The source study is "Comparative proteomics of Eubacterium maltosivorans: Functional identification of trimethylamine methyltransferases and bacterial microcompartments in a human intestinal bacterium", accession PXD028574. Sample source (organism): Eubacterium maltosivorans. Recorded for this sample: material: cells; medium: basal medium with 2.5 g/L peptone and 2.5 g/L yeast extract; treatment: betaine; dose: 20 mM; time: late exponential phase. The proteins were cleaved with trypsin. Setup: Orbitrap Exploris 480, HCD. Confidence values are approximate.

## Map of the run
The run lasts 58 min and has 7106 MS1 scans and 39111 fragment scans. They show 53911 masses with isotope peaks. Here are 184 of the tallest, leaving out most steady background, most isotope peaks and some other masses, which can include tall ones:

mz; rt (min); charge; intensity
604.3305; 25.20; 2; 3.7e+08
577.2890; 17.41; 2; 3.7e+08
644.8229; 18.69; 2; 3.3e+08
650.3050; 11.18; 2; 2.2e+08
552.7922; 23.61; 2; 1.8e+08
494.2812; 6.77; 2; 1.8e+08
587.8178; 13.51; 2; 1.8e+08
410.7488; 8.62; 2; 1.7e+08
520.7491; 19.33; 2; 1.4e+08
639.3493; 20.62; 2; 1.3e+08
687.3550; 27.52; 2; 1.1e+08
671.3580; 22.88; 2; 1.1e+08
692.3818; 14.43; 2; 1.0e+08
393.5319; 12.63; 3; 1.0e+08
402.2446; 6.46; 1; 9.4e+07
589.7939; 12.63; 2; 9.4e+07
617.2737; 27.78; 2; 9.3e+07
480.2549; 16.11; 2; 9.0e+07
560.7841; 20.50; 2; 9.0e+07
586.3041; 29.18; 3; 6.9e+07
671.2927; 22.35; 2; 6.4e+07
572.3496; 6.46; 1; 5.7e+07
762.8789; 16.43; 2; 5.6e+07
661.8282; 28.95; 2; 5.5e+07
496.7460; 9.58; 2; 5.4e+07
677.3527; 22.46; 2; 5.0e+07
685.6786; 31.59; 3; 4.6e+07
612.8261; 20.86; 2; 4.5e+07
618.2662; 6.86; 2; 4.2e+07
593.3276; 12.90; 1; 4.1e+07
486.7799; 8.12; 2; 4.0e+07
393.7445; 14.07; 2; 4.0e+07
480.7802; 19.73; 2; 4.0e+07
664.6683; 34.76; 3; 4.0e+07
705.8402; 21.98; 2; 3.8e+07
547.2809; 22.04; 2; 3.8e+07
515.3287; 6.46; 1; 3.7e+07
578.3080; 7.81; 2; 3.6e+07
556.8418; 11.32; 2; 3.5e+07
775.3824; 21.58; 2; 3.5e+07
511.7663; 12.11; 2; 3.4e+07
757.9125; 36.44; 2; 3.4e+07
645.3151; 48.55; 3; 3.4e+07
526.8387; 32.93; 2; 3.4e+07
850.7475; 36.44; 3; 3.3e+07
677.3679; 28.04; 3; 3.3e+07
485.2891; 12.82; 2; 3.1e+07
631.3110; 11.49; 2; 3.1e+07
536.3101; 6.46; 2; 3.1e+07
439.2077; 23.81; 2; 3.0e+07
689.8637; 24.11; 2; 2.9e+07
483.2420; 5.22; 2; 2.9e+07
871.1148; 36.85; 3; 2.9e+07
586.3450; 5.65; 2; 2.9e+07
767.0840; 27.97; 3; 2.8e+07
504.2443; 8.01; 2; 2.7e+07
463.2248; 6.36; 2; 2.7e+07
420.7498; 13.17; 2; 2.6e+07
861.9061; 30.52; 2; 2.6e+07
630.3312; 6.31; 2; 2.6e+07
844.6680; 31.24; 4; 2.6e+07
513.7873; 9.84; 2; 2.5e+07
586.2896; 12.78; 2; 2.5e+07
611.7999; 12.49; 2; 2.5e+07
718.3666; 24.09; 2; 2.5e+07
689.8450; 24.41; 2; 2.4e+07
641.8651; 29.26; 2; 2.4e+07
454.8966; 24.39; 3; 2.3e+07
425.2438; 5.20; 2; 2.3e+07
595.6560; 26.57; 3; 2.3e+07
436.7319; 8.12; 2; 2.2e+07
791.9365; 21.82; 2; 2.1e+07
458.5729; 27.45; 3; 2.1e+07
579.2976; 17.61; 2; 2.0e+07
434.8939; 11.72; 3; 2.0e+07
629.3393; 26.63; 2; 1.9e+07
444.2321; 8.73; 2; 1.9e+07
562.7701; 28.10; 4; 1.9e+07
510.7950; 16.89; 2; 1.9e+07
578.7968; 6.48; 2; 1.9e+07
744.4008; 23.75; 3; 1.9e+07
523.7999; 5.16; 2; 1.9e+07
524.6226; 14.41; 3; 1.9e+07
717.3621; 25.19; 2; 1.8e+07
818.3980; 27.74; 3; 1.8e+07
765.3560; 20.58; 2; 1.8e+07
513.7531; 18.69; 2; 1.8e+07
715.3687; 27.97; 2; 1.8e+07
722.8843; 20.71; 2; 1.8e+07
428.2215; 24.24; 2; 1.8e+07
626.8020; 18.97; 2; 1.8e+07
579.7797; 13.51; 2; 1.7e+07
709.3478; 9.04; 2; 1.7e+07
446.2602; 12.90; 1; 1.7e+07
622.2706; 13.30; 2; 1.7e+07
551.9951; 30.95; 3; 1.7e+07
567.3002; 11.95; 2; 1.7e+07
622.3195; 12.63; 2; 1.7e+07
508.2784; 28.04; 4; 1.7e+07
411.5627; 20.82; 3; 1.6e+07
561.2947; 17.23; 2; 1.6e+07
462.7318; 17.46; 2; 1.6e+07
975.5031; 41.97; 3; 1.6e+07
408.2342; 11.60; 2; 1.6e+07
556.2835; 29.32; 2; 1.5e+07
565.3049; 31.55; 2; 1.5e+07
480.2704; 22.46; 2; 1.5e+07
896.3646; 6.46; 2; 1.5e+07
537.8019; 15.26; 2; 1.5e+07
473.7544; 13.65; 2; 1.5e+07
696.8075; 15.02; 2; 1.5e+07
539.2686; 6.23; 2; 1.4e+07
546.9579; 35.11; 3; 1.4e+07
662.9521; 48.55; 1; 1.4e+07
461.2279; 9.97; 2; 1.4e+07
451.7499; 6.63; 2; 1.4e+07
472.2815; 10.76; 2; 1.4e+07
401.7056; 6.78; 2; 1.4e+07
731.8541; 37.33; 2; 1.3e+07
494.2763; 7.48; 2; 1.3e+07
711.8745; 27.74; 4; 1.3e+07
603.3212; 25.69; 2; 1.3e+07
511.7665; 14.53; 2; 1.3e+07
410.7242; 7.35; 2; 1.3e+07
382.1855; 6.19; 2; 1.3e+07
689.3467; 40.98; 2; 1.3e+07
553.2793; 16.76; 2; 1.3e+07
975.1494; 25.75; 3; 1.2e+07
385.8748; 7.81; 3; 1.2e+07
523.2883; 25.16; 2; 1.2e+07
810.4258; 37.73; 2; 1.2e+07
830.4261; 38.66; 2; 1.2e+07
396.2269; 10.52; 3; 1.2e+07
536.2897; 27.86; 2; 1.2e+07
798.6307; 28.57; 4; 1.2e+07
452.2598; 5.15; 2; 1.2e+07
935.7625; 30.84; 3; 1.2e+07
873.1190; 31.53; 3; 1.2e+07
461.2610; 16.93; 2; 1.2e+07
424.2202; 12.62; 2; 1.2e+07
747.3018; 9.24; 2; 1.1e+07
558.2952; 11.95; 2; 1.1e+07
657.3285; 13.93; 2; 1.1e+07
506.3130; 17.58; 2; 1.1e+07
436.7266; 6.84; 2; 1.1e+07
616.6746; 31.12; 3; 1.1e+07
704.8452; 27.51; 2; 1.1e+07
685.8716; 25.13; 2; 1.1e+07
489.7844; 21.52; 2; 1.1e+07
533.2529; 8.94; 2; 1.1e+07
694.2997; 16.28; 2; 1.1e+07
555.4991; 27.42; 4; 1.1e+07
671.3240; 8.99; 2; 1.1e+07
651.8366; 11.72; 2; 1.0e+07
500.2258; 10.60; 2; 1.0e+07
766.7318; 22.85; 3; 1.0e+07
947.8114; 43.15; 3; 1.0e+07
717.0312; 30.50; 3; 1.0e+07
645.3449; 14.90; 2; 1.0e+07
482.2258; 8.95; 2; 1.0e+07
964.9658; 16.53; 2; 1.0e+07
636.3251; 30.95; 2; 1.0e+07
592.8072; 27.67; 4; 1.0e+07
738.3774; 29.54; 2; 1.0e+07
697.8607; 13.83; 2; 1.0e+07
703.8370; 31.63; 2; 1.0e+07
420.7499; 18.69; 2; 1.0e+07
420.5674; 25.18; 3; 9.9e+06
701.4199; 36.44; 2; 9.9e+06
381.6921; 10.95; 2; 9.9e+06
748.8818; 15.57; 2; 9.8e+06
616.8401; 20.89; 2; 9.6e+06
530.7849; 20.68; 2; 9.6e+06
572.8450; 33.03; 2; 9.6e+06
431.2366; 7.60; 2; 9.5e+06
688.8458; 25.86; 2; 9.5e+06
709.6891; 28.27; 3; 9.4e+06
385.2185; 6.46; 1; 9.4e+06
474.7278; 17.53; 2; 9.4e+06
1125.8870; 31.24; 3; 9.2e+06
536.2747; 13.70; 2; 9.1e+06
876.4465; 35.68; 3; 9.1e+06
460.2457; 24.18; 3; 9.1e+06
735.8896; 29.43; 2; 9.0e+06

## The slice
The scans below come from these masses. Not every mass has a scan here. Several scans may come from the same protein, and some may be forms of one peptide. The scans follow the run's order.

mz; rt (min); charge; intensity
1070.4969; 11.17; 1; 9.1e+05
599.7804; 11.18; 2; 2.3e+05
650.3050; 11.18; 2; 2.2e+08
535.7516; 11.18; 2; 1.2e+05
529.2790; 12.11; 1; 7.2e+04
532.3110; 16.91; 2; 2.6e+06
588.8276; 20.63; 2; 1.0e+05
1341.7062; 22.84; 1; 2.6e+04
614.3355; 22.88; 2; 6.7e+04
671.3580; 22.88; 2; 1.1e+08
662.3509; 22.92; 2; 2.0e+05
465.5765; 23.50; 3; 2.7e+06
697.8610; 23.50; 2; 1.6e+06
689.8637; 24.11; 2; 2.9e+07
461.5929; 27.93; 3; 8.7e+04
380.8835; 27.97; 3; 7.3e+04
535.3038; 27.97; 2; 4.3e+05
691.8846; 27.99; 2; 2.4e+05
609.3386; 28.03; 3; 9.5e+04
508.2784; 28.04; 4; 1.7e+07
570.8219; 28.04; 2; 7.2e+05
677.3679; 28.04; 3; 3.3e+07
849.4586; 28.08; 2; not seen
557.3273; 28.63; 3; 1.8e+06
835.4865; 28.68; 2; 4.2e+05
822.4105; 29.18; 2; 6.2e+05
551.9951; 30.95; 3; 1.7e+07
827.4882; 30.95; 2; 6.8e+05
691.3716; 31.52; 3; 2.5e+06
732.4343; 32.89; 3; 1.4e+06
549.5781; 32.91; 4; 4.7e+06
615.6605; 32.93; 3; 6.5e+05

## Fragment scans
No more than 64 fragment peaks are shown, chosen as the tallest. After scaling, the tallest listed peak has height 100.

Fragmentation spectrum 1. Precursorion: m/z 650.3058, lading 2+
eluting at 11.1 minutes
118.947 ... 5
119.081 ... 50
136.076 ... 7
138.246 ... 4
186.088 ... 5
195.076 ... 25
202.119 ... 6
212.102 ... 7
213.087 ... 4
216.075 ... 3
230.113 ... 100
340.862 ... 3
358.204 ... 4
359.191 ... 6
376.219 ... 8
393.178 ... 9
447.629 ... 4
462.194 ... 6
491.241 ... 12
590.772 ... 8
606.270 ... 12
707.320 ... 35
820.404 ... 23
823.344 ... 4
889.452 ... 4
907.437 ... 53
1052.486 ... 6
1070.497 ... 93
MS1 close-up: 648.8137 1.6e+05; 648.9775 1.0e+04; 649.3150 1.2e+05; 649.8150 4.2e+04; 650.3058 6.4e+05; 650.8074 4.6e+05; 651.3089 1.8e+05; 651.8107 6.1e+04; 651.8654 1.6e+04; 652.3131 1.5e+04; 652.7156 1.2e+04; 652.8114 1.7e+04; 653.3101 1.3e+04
Fragment ions:
136.076: immonium Y
202.119: a2
212.102: b2-H2O
213.087: b2-NH3
230.113: b2
358.204: y3-H2O
359.191: y3-NH3
376.219: y3
393.178: b3
462.194: b4-H2O
491.241: y4
590.772: y10-H2O++
606.270: y5
707.320: y6
820.404: y7
907.437: y8
1052.486: y9-H2O
1070.497: y9
Plausible peptides:
  TQYSLTDDQTK (99%)
Source protein: Formate--tetrahydrofolate ligase (fhs, A0A4P9C900)

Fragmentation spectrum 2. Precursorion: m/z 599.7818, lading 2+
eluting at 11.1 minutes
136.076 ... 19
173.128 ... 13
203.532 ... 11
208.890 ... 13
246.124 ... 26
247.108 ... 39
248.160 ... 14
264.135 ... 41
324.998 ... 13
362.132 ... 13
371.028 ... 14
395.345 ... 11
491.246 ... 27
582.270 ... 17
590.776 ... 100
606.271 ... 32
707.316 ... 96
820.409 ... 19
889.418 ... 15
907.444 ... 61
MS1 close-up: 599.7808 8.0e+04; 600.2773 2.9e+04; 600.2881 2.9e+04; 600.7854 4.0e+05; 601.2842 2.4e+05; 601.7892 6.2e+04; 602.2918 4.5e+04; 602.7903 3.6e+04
Relative to scan 1, this peptide measures about 101.05 Da lighter. The two peak together, so the shorter may have broken off the longer in the ion source. Shared peaks include that scan's y4, y5, y6, y7 and y8.
Fragment ions:
136.076: immonium Y
248.160: y2
264.135: a2
362.132: b3-NH3
491.246: y4
590.776: parent-H2O++
606.271: y5
707.316: y6
820.409: y7
889.418: y8-H2O
907.444: y8
Plausible peptides:
  QYSLTDDQTK (99%)
Source protein: Formate--tetrahydrofolate ligase (fhs, A0A4P9C900)

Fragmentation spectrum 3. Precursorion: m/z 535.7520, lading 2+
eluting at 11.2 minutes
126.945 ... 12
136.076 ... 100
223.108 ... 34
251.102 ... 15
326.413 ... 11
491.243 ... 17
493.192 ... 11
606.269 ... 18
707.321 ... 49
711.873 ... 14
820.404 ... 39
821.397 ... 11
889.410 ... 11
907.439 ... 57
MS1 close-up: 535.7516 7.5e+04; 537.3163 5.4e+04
Compared with scan 2, this peptide measures about 128.06 Da lighter. The two peak together, so the shorter may have broken off the longer in the ion source. Recurring here: scan 2's y4, y5, y6, y7 and y8.
Fragment ions:
136.076: immonium Y
223.108: a2
251.102: b2
491.243: y4
606.269: y5
707.321: y6
820.404: y7
907.439: y8
Plausible peptides:
  YSLTDDQTK (99%)
Source protein: Formate--tetrahydrofolate ligase (fhs, A0A4P9C900)

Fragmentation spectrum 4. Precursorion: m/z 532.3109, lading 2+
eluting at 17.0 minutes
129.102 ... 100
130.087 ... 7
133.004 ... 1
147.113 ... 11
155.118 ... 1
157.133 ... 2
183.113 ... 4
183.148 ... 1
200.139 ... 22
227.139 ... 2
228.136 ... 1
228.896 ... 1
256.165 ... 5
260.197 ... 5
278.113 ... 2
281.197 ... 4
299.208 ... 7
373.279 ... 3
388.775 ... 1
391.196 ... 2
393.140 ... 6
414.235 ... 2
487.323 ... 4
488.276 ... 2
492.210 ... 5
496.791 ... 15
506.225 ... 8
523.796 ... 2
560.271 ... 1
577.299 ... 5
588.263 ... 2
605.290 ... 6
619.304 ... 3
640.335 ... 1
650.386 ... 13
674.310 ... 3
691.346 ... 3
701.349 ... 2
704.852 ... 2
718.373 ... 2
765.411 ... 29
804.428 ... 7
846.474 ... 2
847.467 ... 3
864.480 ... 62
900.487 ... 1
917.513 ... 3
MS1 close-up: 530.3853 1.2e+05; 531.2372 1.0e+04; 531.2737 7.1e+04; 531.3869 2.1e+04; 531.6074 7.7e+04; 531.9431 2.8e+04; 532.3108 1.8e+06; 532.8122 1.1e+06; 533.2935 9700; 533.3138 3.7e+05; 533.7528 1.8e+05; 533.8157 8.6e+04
Fragment ions:
129.102: y1-H2O
130.087: y1-NH3
147.113: y1
183.113: b2-NH3
200.139: b2
228.136: int(NL)
260.197: y2
278.113: int(YN)
281.197: b3-H2O
299.208: b3
373.279: y3
391.196: int(YNL)
393.140: int(DYN)
414.235: b4
487.323: y4
488.276: y8-NH3++
492.210: int(VDYN)
496.791: y8++
506.225: int(DYNL)
523.796: parent-NH3++
560.271: b5-NH3
577.299: b5
650.386: y5
674.310: b6-NH3
691.346: b6
765.411: y6
804.428: b7
846.474: y7-H2O
847.467: y7-NH3
864.480: y7
900.487: b8-NH3
917.513: b8
Plausible peptides:
  AKVDYNLLK (99%)
Source protein: Formate--tetrahydrofolate ligase (fhs, A0A4P9C900)

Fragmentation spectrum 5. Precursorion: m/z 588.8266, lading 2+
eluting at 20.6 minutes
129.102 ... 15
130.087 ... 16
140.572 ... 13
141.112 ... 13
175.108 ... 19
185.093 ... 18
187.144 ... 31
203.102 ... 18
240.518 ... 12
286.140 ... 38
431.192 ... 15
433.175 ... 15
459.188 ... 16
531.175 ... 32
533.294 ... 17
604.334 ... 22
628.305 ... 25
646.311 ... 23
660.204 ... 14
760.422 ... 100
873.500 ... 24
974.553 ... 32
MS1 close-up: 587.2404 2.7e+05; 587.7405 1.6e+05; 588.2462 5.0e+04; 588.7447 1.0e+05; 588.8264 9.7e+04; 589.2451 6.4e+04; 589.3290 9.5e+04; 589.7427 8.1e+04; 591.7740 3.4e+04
Fragment ions:
129.102: y1-H2O
130.087: y1-NH3
175.108: a2
185.093: b2-H2O
203.102: b2
286.140: b3-H2O
533.294: y5
604.334: y6
760.422: y8
873.500: y9
974.553: y10
Plausible peptides:
  TTTIGVADALSK (90%)
Source protein: Formate--tetrahydrofolate ligase (fhs, A0A4P9C900)

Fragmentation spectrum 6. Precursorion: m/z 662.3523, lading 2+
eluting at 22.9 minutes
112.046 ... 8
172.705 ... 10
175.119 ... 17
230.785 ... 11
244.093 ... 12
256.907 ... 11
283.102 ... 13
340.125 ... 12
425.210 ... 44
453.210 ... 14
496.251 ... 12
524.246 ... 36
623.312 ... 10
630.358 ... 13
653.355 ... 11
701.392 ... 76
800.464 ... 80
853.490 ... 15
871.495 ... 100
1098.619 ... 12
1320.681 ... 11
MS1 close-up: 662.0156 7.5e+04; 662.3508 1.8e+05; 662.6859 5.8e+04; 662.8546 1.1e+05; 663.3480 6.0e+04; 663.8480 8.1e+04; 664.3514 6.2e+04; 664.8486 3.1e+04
Fragment ions:
175.119: y1
244.093: int(NE)
283.102: b4
340.125: b5
453.210: b6
496.251: a7
524.246: b7
623.312: b8
630.358: y5
653.355: parent-H2O++
701.392: y6
800.464: y7
853.490: y8-H2O
871.495: y8
1098.619: y11
Plausible peptides:
  GGE[Dehydrated]GGIAVANEVIR (85%)
  anything else (15%)
Source protein: Formate--tetrahydrofolate ligase (fhs, A0A4P9C900)

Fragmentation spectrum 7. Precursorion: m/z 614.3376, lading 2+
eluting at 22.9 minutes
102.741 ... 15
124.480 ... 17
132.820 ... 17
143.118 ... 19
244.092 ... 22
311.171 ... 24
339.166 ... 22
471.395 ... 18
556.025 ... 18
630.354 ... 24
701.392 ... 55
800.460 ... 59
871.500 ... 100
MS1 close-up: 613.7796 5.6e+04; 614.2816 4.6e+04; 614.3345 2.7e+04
Against scan 6, the neutral mass is about 96.03 Da lighter. The peaks in common include that scan's y5, y6, y7 and y8. Moved by the same mass: that scan's b5 to 244.092 (b3 here).
Fragment ions:
244.092: b3
339.166: b4-H2O
630.354: y5
701.392: y6
800.460: y7
871.500: y8
Plausible peptides:
  EGGIAVANEVIR (90%)
Source protein: Formate--tetrahydrofolate ligase (fhs, A0A4P9C900)

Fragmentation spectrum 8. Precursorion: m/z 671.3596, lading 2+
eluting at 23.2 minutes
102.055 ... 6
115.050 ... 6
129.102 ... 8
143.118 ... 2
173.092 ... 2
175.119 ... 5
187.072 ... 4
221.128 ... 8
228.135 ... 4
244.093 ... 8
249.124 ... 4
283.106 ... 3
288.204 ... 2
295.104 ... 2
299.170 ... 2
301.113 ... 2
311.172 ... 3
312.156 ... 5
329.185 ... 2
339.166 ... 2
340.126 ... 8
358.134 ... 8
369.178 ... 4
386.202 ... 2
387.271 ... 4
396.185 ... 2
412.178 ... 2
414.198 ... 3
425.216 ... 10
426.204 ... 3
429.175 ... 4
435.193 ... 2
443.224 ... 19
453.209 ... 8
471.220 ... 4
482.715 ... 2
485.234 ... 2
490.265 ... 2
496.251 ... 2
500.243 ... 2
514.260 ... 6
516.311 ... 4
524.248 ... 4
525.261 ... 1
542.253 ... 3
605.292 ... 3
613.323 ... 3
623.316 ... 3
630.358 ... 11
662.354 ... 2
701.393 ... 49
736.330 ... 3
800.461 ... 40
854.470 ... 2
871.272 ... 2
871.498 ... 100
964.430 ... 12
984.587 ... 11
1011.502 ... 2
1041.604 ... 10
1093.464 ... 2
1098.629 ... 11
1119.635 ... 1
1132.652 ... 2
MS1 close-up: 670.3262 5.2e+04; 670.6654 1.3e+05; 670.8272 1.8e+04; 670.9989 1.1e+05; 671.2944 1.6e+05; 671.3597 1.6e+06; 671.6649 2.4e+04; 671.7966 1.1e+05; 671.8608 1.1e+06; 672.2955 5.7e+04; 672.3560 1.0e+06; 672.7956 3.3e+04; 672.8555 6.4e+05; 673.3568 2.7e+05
Against scan 6, this peptide measures about 18.01 Da heavier. The peaks in common include scan 6's y1, y5, y6, y7, y8 and y11. Shifted by that mass: that scan's b4 to 301.113, b5 to 358.134, b6 to 471.220, b7 to 542.253.
Fragment ions:
102.055: immonium E
115.050: b2
175.119: y1
187.072: int(GE)
228.135: int(GGI)
244.093: b3
283.106: b4-H2O
288.204: y2
299.170: int(GGIA)
301.113: b4
340.126: b5-H2O
358.134: b5
387.271: y3
414.198: int(VANE)
443.224: a6
453.209: b6-H2O
471.220: b6
514.260: a7
516.311: y4
524.248: b7-H2O
542.253: b7
613.323: y5-NH3
623.316: b8-H2O
630.358: y5
662.354: parent-H2O++
701.393: y6
800.461: y7
854.470: y8-NH3
871.498: y8
984.587: y9
1041.604: y10
1098.629: y11
Plausible peptides:
  GGEGGIAVANEVIR (99%)
Source protein: Formate--tetrahydrofolate ligase (fhs, A0A4P9C900)
Probably mixed in: TFEPMMDSEVR [z=2] - b2 249.124, y4 490.265, y5 605.292, y6 736.330, y9 1093.464

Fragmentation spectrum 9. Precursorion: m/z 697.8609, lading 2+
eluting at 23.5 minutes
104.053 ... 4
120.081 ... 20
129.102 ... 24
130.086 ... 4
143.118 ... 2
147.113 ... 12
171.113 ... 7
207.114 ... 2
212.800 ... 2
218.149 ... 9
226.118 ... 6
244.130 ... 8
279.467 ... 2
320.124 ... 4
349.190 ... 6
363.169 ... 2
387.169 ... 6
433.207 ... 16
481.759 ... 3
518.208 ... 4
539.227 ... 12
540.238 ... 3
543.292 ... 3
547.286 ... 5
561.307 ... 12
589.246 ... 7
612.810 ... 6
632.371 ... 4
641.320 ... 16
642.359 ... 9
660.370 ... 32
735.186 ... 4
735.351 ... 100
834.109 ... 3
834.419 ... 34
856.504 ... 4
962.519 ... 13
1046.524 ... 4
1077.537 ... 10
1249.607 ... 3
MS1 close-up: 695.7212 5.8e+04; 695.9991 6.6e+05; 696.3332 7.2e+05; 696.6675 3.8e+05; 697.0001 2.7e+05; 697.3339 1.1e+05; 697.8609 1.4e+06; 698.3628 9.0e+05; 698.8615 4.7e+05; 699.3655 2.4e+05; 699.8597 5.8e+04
Fragment ions:
104.053: immonium M
120.081: immonium F
129.102: y1-H2O
130.086: y1-NH3
143.118: a2
147.113: y1
171.113: b2
218.149: y2
244.130: int(DK)
320.124: int(GFD)
433.207: b4
481.759: y8++
518.208: int(PVC[Propionamide]M[Oxidation])
539.227: y4
543.292: b5-H2O
561.307: b5
589.246: int(PVC[Propionamide]M[Oxidation]A)
612.810: y10++
632.371: a6
641.320: y11++
642.359: b6-H2O
660.370: b6
735.351: y6
834.419: y7
856.504: b8
962.519: y8
1077.537: y9
Plausible peptides:
  LGFDKVPVC[Propionamide]M[Oxidation]AK (85%)
  anything else (15%)
Source protein: Formate--tetrahydrofolate ligase (fhs, A0A4P9C900)

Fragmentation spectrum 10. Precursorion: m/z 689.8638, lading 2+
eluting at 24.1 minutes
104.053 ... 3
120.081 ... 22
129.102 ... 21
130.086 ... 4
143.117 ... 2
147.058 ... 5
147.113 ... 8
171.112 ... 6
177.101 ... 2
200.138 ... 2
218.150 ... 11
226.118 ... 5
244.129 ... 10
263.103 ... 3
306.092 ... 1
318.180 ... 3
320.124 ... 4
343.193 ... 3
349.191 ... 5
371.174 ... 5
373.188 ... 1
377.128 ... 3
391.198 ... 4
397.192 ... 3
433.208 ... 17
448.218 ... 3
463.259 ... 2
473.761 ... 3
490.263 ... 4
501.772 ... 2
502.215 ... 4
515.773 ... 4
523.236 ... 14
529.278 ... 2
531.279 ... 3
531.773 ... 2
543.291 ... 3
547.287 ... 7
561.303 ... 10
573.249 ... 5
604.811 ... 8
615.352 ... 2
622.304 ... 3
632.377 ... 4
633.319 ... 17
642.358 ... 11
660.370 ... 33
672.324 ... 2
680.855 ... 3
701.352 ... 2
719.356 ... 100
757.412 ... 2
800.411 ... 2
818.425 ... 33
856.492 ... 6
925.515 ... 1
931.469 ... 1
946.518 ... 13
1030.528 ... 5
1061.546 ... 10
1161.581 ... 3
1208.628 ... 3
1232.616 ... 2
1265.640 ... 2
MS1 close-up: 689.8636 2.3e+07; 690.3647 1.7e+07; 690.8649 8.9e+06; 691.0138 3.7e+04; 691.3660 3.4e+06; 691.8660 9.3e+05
Against scan 9, the neutral mass is about 15.99 Da lighter. Shared peaks include that scan's b2, b4, b5, b6, b8, y1 and y2. Shifted by that mass, divided by the ion's charge: scan 9's y4 to 523.236, y6 to 719.356, y7 to 818.425, y8 to 946.518, y8++ to 473.761.
Fragment ions:
104.053: immonium M
120.081: immonium F
129.102: y1-H2O
130.086: y1-NH3
143.117: a2
147.113: y1
171.112: b2
200.138: y2-H2O
218.150: y2
244.129: int(DK)
263.103: int(FD)
306.092: int(C[Propionamide]M)
318.180: b3
320.124: int(GFD)
349.191: y3
371.174: int(PVC[Propionamide])
377.128: int(C[Propionamide]MA)
391.198: int(FDK)
433.208: b4
448.218: int(GFDK)
473.761: y8++
490.263: int(FDKV)
502.215: int(PVC[Propionamide]M)
515.773: b9++
523.236: y4
531.279: y9++
543.291: b5-H2O
561.303: b5
573.249: int(PVC[Propionamide]MA)
604.811: y10++
622.304: y5
632.377: a6
633.319: y11++
642.358: b6-H2O
660.370: b6
680.855: parent-H2O++
719.356: y6
818.425: y7
856.492: b8
946.518: y8
1030.528: b9
1061.546: y9
1161.581: b10
1208.628: y10
1232.616: b11
1265.640: y11
Plausible peptides:
  LGFDKVPVC[Propionamide]MAK (90%)
Source protein: Formate--tetrahydrofolate ligase (fhs, A0A4P9C900)

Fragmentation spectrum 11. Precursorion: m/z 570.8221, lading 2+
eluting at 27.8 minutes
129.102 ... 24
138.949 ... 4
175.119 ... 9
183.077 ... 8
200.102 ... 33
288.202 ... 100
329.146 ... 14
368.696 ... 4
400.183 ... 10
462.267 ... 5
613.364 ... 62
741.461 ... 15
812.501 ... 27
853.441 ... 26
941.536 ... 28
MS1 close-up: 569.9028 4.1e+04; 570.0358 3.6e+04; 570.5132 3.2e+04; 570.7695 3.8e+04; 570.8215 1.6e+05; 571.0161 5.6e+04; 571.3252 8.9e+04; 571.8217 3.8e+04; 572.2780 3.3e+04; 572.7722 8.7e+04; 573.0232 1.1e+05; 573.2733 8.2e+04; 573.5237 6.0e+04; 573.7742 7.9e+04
Fragment ions:
175.119: y1
183.077: b2-NH3
200.102: b2
288.202: y2
329.146: b3
400.183: b4
462.267: y8-H2O++
613.364: y5
741.461: y6
812.501: y7
853.441: b8
941.536: y8
Plausible peptides:
  AQEAKPLDIR (99%)
Source protein: Formate--tetrahydrofolate ligase (fhs, A0A4P9C900)

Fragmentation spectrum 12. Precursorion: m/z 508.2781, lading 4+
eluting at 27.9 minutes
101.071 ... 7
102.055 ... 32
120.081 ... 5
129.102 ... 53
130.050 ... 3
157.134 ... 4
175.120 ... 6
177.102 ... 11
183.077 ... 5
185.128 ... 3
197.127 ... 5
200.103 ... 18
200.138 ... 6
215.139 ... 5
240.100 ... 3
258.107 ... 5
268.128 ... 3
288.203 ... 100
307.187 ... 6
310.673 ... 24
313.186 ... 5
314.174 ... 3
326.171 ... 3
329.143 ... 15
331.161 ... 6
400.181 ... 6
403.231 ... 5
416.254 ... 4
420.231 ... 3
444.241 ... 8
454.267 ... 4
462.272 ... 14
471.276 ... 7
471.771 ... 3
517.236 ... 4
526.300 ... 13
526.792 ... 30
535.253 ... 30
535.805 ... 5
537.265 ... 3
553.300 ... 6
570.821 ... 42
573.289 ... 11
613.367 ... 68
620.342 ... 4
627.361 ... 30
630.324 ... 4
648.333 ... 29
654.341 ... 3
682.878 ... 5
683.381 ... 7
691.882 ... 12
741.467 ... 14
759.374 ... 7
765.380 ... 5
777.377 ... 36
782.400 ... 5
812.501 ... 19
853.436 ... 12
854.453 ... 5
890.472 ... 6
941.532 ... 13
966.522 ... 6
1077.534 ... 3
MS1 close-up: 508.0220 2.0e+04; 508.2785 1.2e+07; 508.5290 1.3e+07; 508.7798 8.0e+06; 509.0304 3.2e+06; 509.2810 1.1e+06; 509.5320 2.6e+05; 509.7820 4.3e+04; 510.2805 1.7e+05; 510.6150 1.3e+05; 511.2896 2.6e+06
Relative to scan 11, the neutral mass is about 889.45 Da heavier. The two peak together, so the shorter may have broken off the longer in the ion source. Shared peaks include scan 11's y1, y2, y5, y6, y7 and y8.
Fragment ions:
101.071: immonium Q
102.055: immonium E
120.081: immonium F
157.134: int(IA-CO)
175.120: y1
177.102: a2
185.128: int(IA)
200.103: int(AQ)
200.138: int(AK)
240.100: int(QE-H2O)
258.107: int(QE)
268.128: b5++
288.203: y2
307.187: y5++
313.186: int(IAQ)
314.174: int(EIA)
326.171: int(PLD)
329.143: int(AQE)
331.161: int(KSD)
400.181: int(AQEA)
403.231: y3
420.231: b4
454.267: int(KPLD)
462.272: y8-H2O++
471.276: y8++
517.236: b5-H2O
526.300: y9-H2O++
526.792: y9-NH3++
535.253: b5
570.821: y10++
613.367: y5
620.342: a6
627.361: y11++
630.324: b6-H2O
648.333: b6
682.878: y12-H2O++
683.381: y12-NH3++
691.882: y12++
741.467: y6
759.374: b7-H2O
777.377: b7
812.501: y7
890.472: b8
941.532: y8
Plausible peptides:
  GFKSDIEIAQEAKPLDIR (99%)
Source protein: Formate--tetrahydrofolate ligase (fhs, A0A4P9C900)

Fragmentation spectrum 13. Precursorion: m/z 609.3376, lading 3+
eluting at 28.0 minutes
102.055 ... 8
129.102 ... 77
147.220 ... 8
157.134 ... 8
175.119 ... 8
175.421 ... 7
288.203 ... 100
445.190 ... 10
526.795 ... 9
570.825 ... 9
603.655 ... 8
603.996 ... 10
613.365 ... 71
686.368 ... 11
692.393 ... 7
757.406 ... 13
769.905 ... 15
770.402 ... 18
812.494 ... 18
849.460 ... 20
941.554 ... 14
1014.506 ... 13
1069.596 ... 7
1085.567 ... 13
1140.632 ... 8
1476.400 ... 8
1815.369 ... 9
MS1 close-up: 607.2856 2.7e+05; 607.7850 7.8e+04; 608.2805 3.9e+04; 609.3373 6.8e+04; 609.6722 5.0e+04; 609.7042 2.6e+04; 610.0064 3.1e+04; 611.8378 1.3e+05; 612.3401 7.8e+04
Against scan 12, this peptide measures about 204.09 Da lighter. The two peak together, so the shorter may have broken off the longer in the ion source. The peaks in common include that scan's y1, y2, y5, y7 and y10++. Moved by the same mass: scan 12's b8 to 686.368 (b6 here).
Fragment ions:
102.055: immonium E
175.119: y1
288.203: y2
445.190: int(SDIE)
526.795: y9-NH3++
570.825: y10++
603.655: parent-NH3+++
613.365: y5
686.368: b6
757.406: b7
769.905: b14++
770.402: b14++ isotope
812.494: y7
849.460: y15++
941.554: y8
1014.506: b9
1069.596: y9
1140.632: y10
Plausible peptides:
  KSDIEIAQEAKPLDIR (99%)
Source protein: Formate--tetrahydrofolate ligase (fhs, A0A4P9C900)

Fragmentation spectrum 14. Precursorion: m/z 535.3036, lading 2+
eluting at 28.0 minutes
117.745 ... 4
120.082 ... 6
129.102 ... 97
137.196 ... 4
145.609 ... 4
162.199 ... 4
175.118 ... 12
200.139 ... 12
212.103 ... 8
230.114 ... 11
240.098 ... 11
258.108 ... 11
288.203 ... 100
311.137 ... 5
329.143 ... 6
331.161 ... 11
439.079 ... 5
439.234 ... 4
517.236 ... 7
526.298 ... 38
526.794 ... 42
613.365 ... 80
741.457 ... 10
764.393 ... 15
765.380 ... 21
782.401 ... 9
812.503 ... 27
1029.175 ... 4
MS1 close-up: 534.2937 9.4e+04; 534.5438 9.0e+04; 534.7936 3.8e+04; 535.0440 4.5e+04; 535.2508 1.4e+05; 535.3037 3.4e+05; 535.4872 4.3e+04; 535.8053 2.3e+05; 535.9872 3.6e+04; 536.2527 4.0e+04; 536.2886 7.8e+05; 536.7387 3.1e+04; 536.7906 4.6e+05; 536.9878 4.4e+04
Against scan 11, the neutral mass is about 71.04 Da lighter. The peaks in common include scan 11's y1, y2, y5, y6 and y7. Moved by the same mass: that scan's b3 to 258.108 (b2 here), b4 to 329.143 (b3 here), b8 to 782.401 (b7 here).
Fragment ions:
175.118: y1
200.139: int(AK)
230.114: a2
240.098: b2-H2O
258.108: b2
288.203: y2
311.137: b3-H2O
329.143: b3
526.298: parent-H2O++
526.794: parent-NH3++
613.365: y5
741.457: y6
764.393: b7-H2O
765.380: b7-NH3
782.401: b7
812.503: y7
Plausible peptides:
  QEAKPLDIR (99%)
Source protein: Formate--tetrahydrofolate ligase (fhs, A0A4P9C900)

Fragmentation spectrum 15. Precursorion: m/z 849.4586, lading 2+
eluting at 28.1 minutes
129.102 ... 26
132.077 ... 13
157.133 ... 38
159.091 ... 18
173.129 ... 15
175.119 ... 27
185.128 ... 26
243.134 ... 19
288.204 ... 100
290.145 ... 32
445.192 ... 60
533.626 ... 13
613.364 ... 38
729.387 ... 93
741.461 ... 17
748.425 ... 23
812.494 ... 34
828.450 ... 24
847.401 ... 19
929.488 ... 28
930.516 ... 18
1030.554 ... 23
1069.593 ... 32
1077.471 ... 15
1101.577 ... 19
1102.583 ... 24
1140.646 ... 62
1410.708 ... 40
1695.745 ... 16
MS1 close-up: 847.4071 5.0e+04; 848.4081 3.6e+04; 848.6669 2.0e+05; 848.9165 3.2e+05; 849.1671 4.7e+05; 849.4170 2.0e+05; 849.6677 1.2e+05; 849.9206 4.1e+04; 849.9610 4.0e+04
Relative to scan 13, this peptide measures about 128.09 Da lighter. The peaks in common include that scan's y1, y2, y5, y7, y9 and y10.
Fragment ions:
157.133: int(IA-CO)
175.119: y1
185.128: int(IA)
243.134: int(IE)
288.204: y2
445.192: b4
613.364: y5
741.461: y6
748.425: y13++
812.494: y7
1069.593: y9
1140.646: y10
1410.708: b13
Plausible peptides:
  SDIEIAQEAKPLDIR (99%)
Source protein: Formate--tetrahydrofolate ligase (fhs, A0A4P9C900)

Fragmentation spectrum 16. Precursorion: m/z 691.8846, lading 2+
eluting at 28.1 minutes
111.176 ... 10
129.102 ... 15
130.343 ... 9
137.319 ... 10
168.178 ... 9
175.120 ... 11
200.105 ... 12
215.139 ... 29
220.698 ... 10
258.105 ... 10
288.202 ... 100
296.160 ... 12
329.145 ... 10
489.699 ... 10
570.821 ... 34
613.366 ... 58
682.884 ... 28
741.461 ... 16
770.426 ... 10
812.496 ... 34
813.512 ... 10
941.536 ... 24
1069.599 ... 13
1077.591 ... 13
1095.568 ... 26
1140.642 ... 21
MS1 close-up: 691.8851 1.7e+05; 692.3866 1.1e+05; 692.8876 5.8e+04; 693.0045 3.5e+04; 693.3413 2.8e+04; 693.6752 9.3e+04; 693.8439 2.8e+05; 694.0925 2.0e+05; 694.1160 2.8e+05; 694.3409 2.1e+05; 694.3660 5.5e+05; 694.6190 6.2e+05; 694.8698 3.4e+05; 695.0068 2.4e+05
Compared with scan 11, the neutral mass is about 242.12 Da heavier. The peaks in common include scan 11's y1, y2, y5, y6, y7 and y8. Moved by the same mass: scan 11's b8 to 1095.568 (b10 here).
Fragment ions:
175.120: y1
200.105: int(AQ)
215.139: a2
288.202: y2
296.160: b3-H2O
329.145: int(AQE)
570.821: y10++
613.366: y5
682.884: parent-H2O++
741.461: y6
812.496: y7
941.536: y8
1069.599: y9
1095.568: b10
1140.642: y10
Plausible peptides:
  EIAQEAKPLDIR (99%)
Source protein: Formate--tetrahydrofolate ligase (fhs, A0A4P9C900)

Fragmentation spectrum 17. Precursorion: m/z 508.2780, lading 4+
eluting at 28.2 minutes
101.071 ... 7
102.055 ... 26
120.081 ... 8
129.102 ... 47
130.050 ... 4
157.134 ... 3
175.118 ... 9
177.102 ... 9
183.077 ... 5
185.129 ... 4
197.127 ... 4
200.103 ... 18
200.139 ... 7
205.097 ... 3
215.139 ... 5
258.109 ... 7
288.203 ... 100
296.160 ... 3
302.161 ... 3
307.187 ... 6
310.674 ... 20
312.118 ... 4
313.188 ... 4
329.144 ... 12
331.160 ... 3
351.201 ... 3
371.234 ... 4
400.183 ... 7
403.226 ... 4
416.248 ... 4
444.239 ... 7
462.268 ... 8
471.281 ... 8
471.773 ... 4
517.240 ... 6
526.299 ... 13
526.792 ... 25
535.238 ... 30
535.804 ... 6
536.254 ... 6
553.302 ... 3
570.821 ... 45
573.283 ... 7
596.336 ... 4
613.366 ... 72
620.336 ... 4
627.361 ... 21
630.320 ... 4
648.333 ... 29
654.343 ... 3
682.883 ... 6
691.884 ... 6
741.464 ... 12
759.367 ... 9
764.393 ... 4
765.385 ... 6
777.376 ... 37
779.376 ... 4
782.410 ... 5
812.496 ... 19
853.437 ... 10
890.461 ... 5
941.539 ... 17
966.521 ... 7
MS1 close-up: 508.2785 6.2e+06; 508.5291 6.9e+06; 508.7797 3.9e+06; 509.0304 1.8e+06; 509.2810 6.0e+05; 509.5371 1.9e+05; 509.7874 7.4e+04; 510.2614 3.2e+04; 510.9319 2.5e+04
Same precursor as scan 12 and at about the same time. Shared peaks include that scan's y5, y5++, y6, y7, y8, y10++, y11++ and y12++.
Fragment ions:
101.071: immonium Q
102.055: immonium E
120.081: immonium F
157.134: int(IA-CO)
175.118: y1
177.102: a2
185.129: int(IA)
200.103: int(AQ)
200.139: int(AK)
205.097: b2
258.109: int(QE)
288.203: y2
307.187: y5++
313.188: int(IAQ)
329.144: int(AQE)
331.160: int(KSD)
371.234: y6++
400.183: int(AQEA)
403.226: y3
462.268: y8-H2O++
517.240: b5-H2O
526.299: y9-H2O++
526.792: y9-NH3++
570.821: y10++
596.336: y5-NH3
613.366: y5
620.336: a6
627.361: y11++
630.320: b6-H2O
648.333: b6
682.883: y12-H2O++
691.884: y12++
741.464: y6
759.367: b7-H2O
777.376: b7
812.496: y7
890.461: b8
941.539: y8
Plausible peptides:
  GFKSDIEIAQEAKPLDIR (99%)
Source protein: Formate--tetrahydrofolate ligase (fhs, A0A4P9C900)

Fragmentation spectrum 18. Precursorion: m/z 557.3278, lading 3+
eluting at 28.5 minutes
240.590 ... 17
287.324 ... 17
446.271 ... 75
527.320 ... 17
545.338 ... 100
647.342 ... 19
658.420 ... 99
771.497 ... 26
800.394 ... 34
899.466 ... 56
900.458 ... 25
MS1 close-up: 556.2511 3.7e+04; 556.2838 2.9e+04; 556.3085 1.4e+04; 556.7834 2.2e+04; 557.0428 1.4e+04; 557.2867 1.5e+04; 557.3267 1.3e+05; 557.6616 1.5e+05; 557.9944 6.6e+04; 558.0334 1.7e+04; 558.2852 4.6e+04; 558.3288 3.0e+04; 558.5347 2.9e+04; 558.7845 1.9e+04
Fragment ions:
446.271: y4
545.338: y5
658.420: y6
771.497: y7
800.394: b8
899.466: b9
Plausible peptides:
  M[Oxidation]AGLKPDAVIIVATVR (90%)
Source protein: Formate--tetrahydrofolate ligase (fhs, A0A4P9C900)

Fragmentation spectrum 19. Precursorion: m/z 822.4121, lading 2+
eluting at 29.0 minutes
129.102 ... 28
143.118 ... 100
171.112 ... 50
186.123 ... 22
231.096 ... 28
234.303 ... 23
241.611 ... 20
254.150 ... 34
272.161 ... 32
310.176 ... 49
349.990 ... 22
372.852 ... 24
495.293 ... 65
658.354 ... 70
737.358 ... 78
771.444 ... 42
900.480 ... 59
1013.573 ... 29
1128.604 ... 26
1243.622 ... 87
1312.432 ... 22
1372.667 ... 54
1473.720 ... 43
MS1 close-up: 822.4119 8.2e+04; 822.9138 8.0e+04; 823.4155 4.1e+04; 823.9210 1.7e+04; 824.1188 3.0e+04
Fragment ions:
129.102: y1-H2O
143.118: a2
171.112: b2
186.123: int(GK)
231.096: int(TE)
254.150: b3-H2O
272.161: b3
310.176: y2
495.293: y4
658.354: y5
737.358: y12++
771.444: y6
900.480: y7
1013.573: y8
1128.604: y9
1243.622: y10
1372.667: y11
1473.720: y12
Plausible peptides:
  GLTEDDLELYGKYK (99%)
Source protein: Formate--tetrahydrofolate ligase (fhs, A0A4P9C900)

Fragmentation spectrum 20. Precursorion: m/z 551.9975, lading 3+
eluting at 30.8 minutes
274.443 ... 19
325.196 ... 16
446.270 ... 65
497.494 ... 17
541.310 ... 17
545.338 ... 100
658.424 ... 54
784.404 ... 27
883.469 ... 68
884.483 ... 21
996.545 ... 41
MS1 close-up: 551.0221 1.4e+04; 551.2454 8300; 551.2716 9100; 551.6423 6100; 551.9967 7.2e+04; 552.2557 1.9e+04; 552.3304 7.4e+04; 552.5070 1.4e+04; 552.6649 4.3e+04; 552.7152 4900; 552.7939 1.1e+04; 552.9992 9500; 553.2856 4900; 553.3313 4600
Relative to scan 18, this peptide measures about 15.99 Da lighter. Shared peaks include scan 18's y4, y5 and y6. Moved by the same mass: that scan's b8 to 784.404, b9 to 883.469.
Fragment ions:
446.270: y4
545.338: y5
658.424: y6
784.404: b8
883.469: b9
996.545: b10
Plausible peptides:
  MAGLKPDAVIIVATVR (90%)
Source protein: Formate--tetrahydrofolate ligase (fhs, A0A4P9C900)

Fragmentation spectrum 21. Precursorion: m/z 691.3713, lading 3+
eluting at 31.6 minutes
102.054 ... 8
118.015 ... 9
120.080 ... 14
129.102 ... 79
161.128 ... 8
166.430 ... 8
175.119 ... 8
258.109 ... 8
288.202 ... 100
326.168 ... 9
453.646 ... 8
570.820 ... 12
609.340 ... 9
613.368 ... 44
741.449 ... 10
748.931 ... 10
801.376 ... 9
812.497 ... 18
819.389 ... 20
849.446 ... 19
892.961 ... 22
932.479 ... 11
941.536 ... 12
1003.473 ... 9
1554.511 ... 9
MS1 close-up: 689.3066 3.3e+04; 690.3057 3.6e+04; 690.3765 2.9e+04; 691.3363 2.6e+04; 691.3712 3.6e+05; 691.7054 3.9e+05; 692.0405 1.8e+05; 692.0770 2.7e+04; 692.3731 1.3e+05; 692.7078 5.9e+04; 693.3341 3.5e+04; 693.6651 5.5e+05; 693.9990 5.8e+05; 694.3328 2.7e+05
Compared with scan 12, this peptide measures about 42.01 Da heavier. The peaks in common include scan 12's y1, y2, y5, y6, y7, y8 and y10++. Moved by the same mass: that scan's b7 to 819.389, b8 to 932.479.
Fragment ions:
102.054: immonium E
120.080: immonium F
175.119: y1
258.109: int(QE)
288.202: y2
326.168: int(PLD)
570.820: y10++
609.340: y16+++
613.368: y5
741.449: y6
801.376: b7-H2O
812.497: y7
819.389: b7
849.446: y15++
892.961: b16++
932.479: b8
941.536: y8
Plausible peptides:
  [Acetyl]-GFKSDIEIAQEAKPLDIR (99%)
Source protein: Formate--tetrahydrofolate ligase (fhs, A0A4P9C900)

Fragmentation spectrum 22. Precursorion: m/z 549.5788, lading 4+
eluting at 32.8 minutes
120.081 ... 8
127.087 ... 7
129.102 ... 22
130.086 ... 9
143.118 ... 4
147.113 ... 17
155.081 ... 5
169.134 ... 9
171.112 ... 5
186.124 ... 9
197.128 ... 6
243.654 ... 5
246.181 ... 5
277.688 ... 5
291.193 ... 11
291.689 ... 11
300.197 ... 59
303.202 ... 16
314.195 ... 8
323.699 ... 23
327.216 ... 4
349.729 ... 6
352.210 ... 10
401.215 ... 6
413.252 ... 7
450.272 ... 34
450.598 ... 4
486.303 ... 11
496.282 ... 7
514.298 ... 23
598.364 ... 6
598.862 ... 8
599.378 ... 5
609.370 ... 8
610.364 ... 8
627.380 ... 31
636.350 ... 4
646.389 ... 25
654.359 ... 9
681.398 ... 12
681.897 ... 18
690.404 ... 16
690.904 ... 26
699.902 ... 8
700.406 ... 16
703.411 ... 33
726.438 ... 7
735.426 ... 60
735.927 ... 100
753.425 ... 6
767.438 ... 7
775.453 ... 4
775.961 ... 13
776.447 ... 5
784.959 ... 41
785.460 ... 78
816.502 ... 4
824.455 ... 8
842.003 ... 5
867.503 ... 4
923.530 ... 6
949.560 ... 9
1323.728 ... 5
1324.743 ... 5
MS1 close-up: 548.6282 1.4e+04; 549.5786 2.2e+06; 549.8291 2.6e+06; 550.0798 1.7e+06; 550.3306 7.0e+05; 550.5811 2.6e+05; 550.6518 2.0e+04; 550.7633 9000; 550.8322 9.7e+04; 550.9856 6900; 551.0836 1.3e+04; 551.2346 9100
Fragment ions:
120.081: immonium F
127.087: int(GP-CO)
129.102: y1-H2O
130.086: y1-NH3
143.118: a2
147.113: y1
155.081: int(GP)
169.134: int(PV-CO)
171.112: b2
186.124: int(GK)
197.128: int(PV)
246.181: y2
303.202: y3
314.195: b6++
323.699: y6++
352.210: y7++
401.215: int(GKNT)
413.252: b4
450.272: y4
486.303: a5
496.282: b5-H2O
514.298: b5
598.364: b11++
598.862: b11++ isotope
609.370: b6-H2O
610.364: b6-NH3
627.380: b6
646.389: y6
681.398: b13-H2O++
681.897: b13-NH3++
690.404: b13++
690.904: y13-H2O++
699.902: y13++
703.411: y7
726.438: b7
735.426: y14++
735.927: y14++ isotope
775.453: b15++
775.961: y15-H2O++
776.447: y15-NH3++
784.959: y15++
816.502: y8
Plausible peptides:
  LGKNTLVALREPSLGPVFGVK (99%)
Source protein: Formate--tetrahydrofolate ligase (fhs, A0A4P9C900)

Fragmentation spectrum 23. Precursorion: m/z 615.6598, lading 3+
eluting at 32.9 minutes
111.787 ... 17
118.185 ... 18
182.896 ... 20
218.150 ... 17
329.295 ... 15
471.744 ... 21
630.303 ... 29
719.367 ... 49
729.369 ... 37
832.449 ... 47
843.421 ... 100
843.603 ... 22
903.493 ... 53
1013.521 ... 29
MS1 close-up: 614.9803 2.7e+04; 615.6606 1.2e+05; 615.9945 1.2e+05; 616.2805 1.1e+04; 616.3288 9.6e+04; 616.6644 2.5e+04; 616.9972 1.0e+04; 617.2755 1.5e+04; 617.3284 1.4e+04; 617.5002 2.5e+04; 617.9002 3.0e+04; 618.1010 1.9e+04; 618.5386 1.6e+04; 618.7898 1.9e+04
Fragment ions:
218.150: y2
471.744: b8++
630.303: b5
719.367: y6
729.369: b6
832.449: y7
843.421: b7
903.493: y8
1013.521: b9
Plausible peptides:
  C[Propionamide]RELGVNVALSEVWAK (35%)
  anything else (65%)
Source protein: Formate--tetrahydrofolate ligase (fhs, A0A4P9C900), if the peptide is right

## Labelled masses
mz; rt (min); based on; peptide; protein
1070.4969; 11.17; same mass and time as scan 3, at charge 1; YSLTDDQTK; fhs
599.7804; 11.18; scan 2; QYSLTDDQTK; fhs
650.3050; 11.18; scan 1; TQYSLTDDQTK; fhs
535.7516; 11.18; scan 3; YSLTDDQTK; fhs
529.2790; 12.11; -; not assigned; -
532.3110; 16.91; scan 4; AKVDYNLLK; fhs
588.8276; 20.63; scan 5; TTTIGVADALSK; fhs
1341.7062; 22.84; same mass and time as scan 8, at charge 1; GGEGGIAVANEVIR; fhs
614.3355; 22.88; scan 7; EGGIAVANEVIR; fhs
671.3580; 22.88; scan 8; GGEGGIAVANEVIR; fhs
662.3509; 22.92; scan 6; GGE[Dehydrated]GGIAVANEVIR; fhs
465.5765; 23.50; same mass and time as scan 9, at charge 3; LGFDKVPVC[Propionamide]M[Oxidation]AK; fhs
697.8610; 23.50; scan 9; LGFDKVPVC[Propionamide]M[Oxidation]AK; fhs
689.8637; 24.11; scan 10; LGFDKVPVC[Propionamide]MAK; fhs
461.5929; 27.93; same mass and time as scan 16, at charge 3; EIAQEAKPLDIR; fhs
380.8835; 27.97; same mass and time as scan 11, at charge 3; AQEAKPLDIR; fhs
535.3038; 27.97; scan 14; QEAKPLDIR; fhs
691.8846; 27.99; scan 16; EIAQEAKPLDIR; fhs
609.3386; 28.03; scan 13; KSDIEIAQEAKPLDIR; fhs
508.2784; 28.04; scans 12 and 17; GFKSDIEIAQEAKPLDIR; fhs
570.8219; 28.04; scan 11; AQEAKPLDIR; fhs
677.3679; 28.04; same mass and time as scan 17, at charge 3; GFKSDIEIAQEAKPLDIR; fhs
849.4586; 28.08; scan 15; SDIEIAQEAKPLDIR; fhs
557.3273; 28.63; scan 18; M[Oxidation]AGLKPDAVIIVATVR; fhs
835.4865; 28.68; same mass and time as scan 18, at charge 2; M[Oxidation]AGLKPDAVIIVATVR; fhs
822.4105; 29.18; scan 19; GLTEDDLELYGKYK; fhs
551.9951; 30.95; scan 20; MAGLKPDAVIIVATVR; fhs
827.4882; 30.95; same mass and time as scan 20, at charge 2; MAGLKPDAVIIVATVR; fhs
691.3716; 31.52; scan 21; [Acetyl]-GFKSDIEIAQEAKPLDIR; fhs
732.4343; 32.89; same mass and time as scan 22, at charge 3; LGKNTLVALREPSLGPVFGVK; fhs
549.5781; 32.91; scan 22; LGKNTLVALREPSLGPVFGVK; fhs
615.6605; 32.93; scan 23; C[Propionamide]RELGVNVALSEVWAK (only a guess); fhs, if the peptide is right

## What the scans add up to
- Scans 1, 2, 3, 4, 5, 6, 7, 8, 9, 10, 11, 12, 13, 14, 15, 16, 17, 18, 19, 20, 21 and 22: 17 peptides of Formate--tetrahydrofolate ligase (fhs, A0A4P9C900). These scans cover residues 2-19, 26-48, 74-106, 319-334, 415-428 and 480-502 of its 559 residues. Scan 23 may belong here too.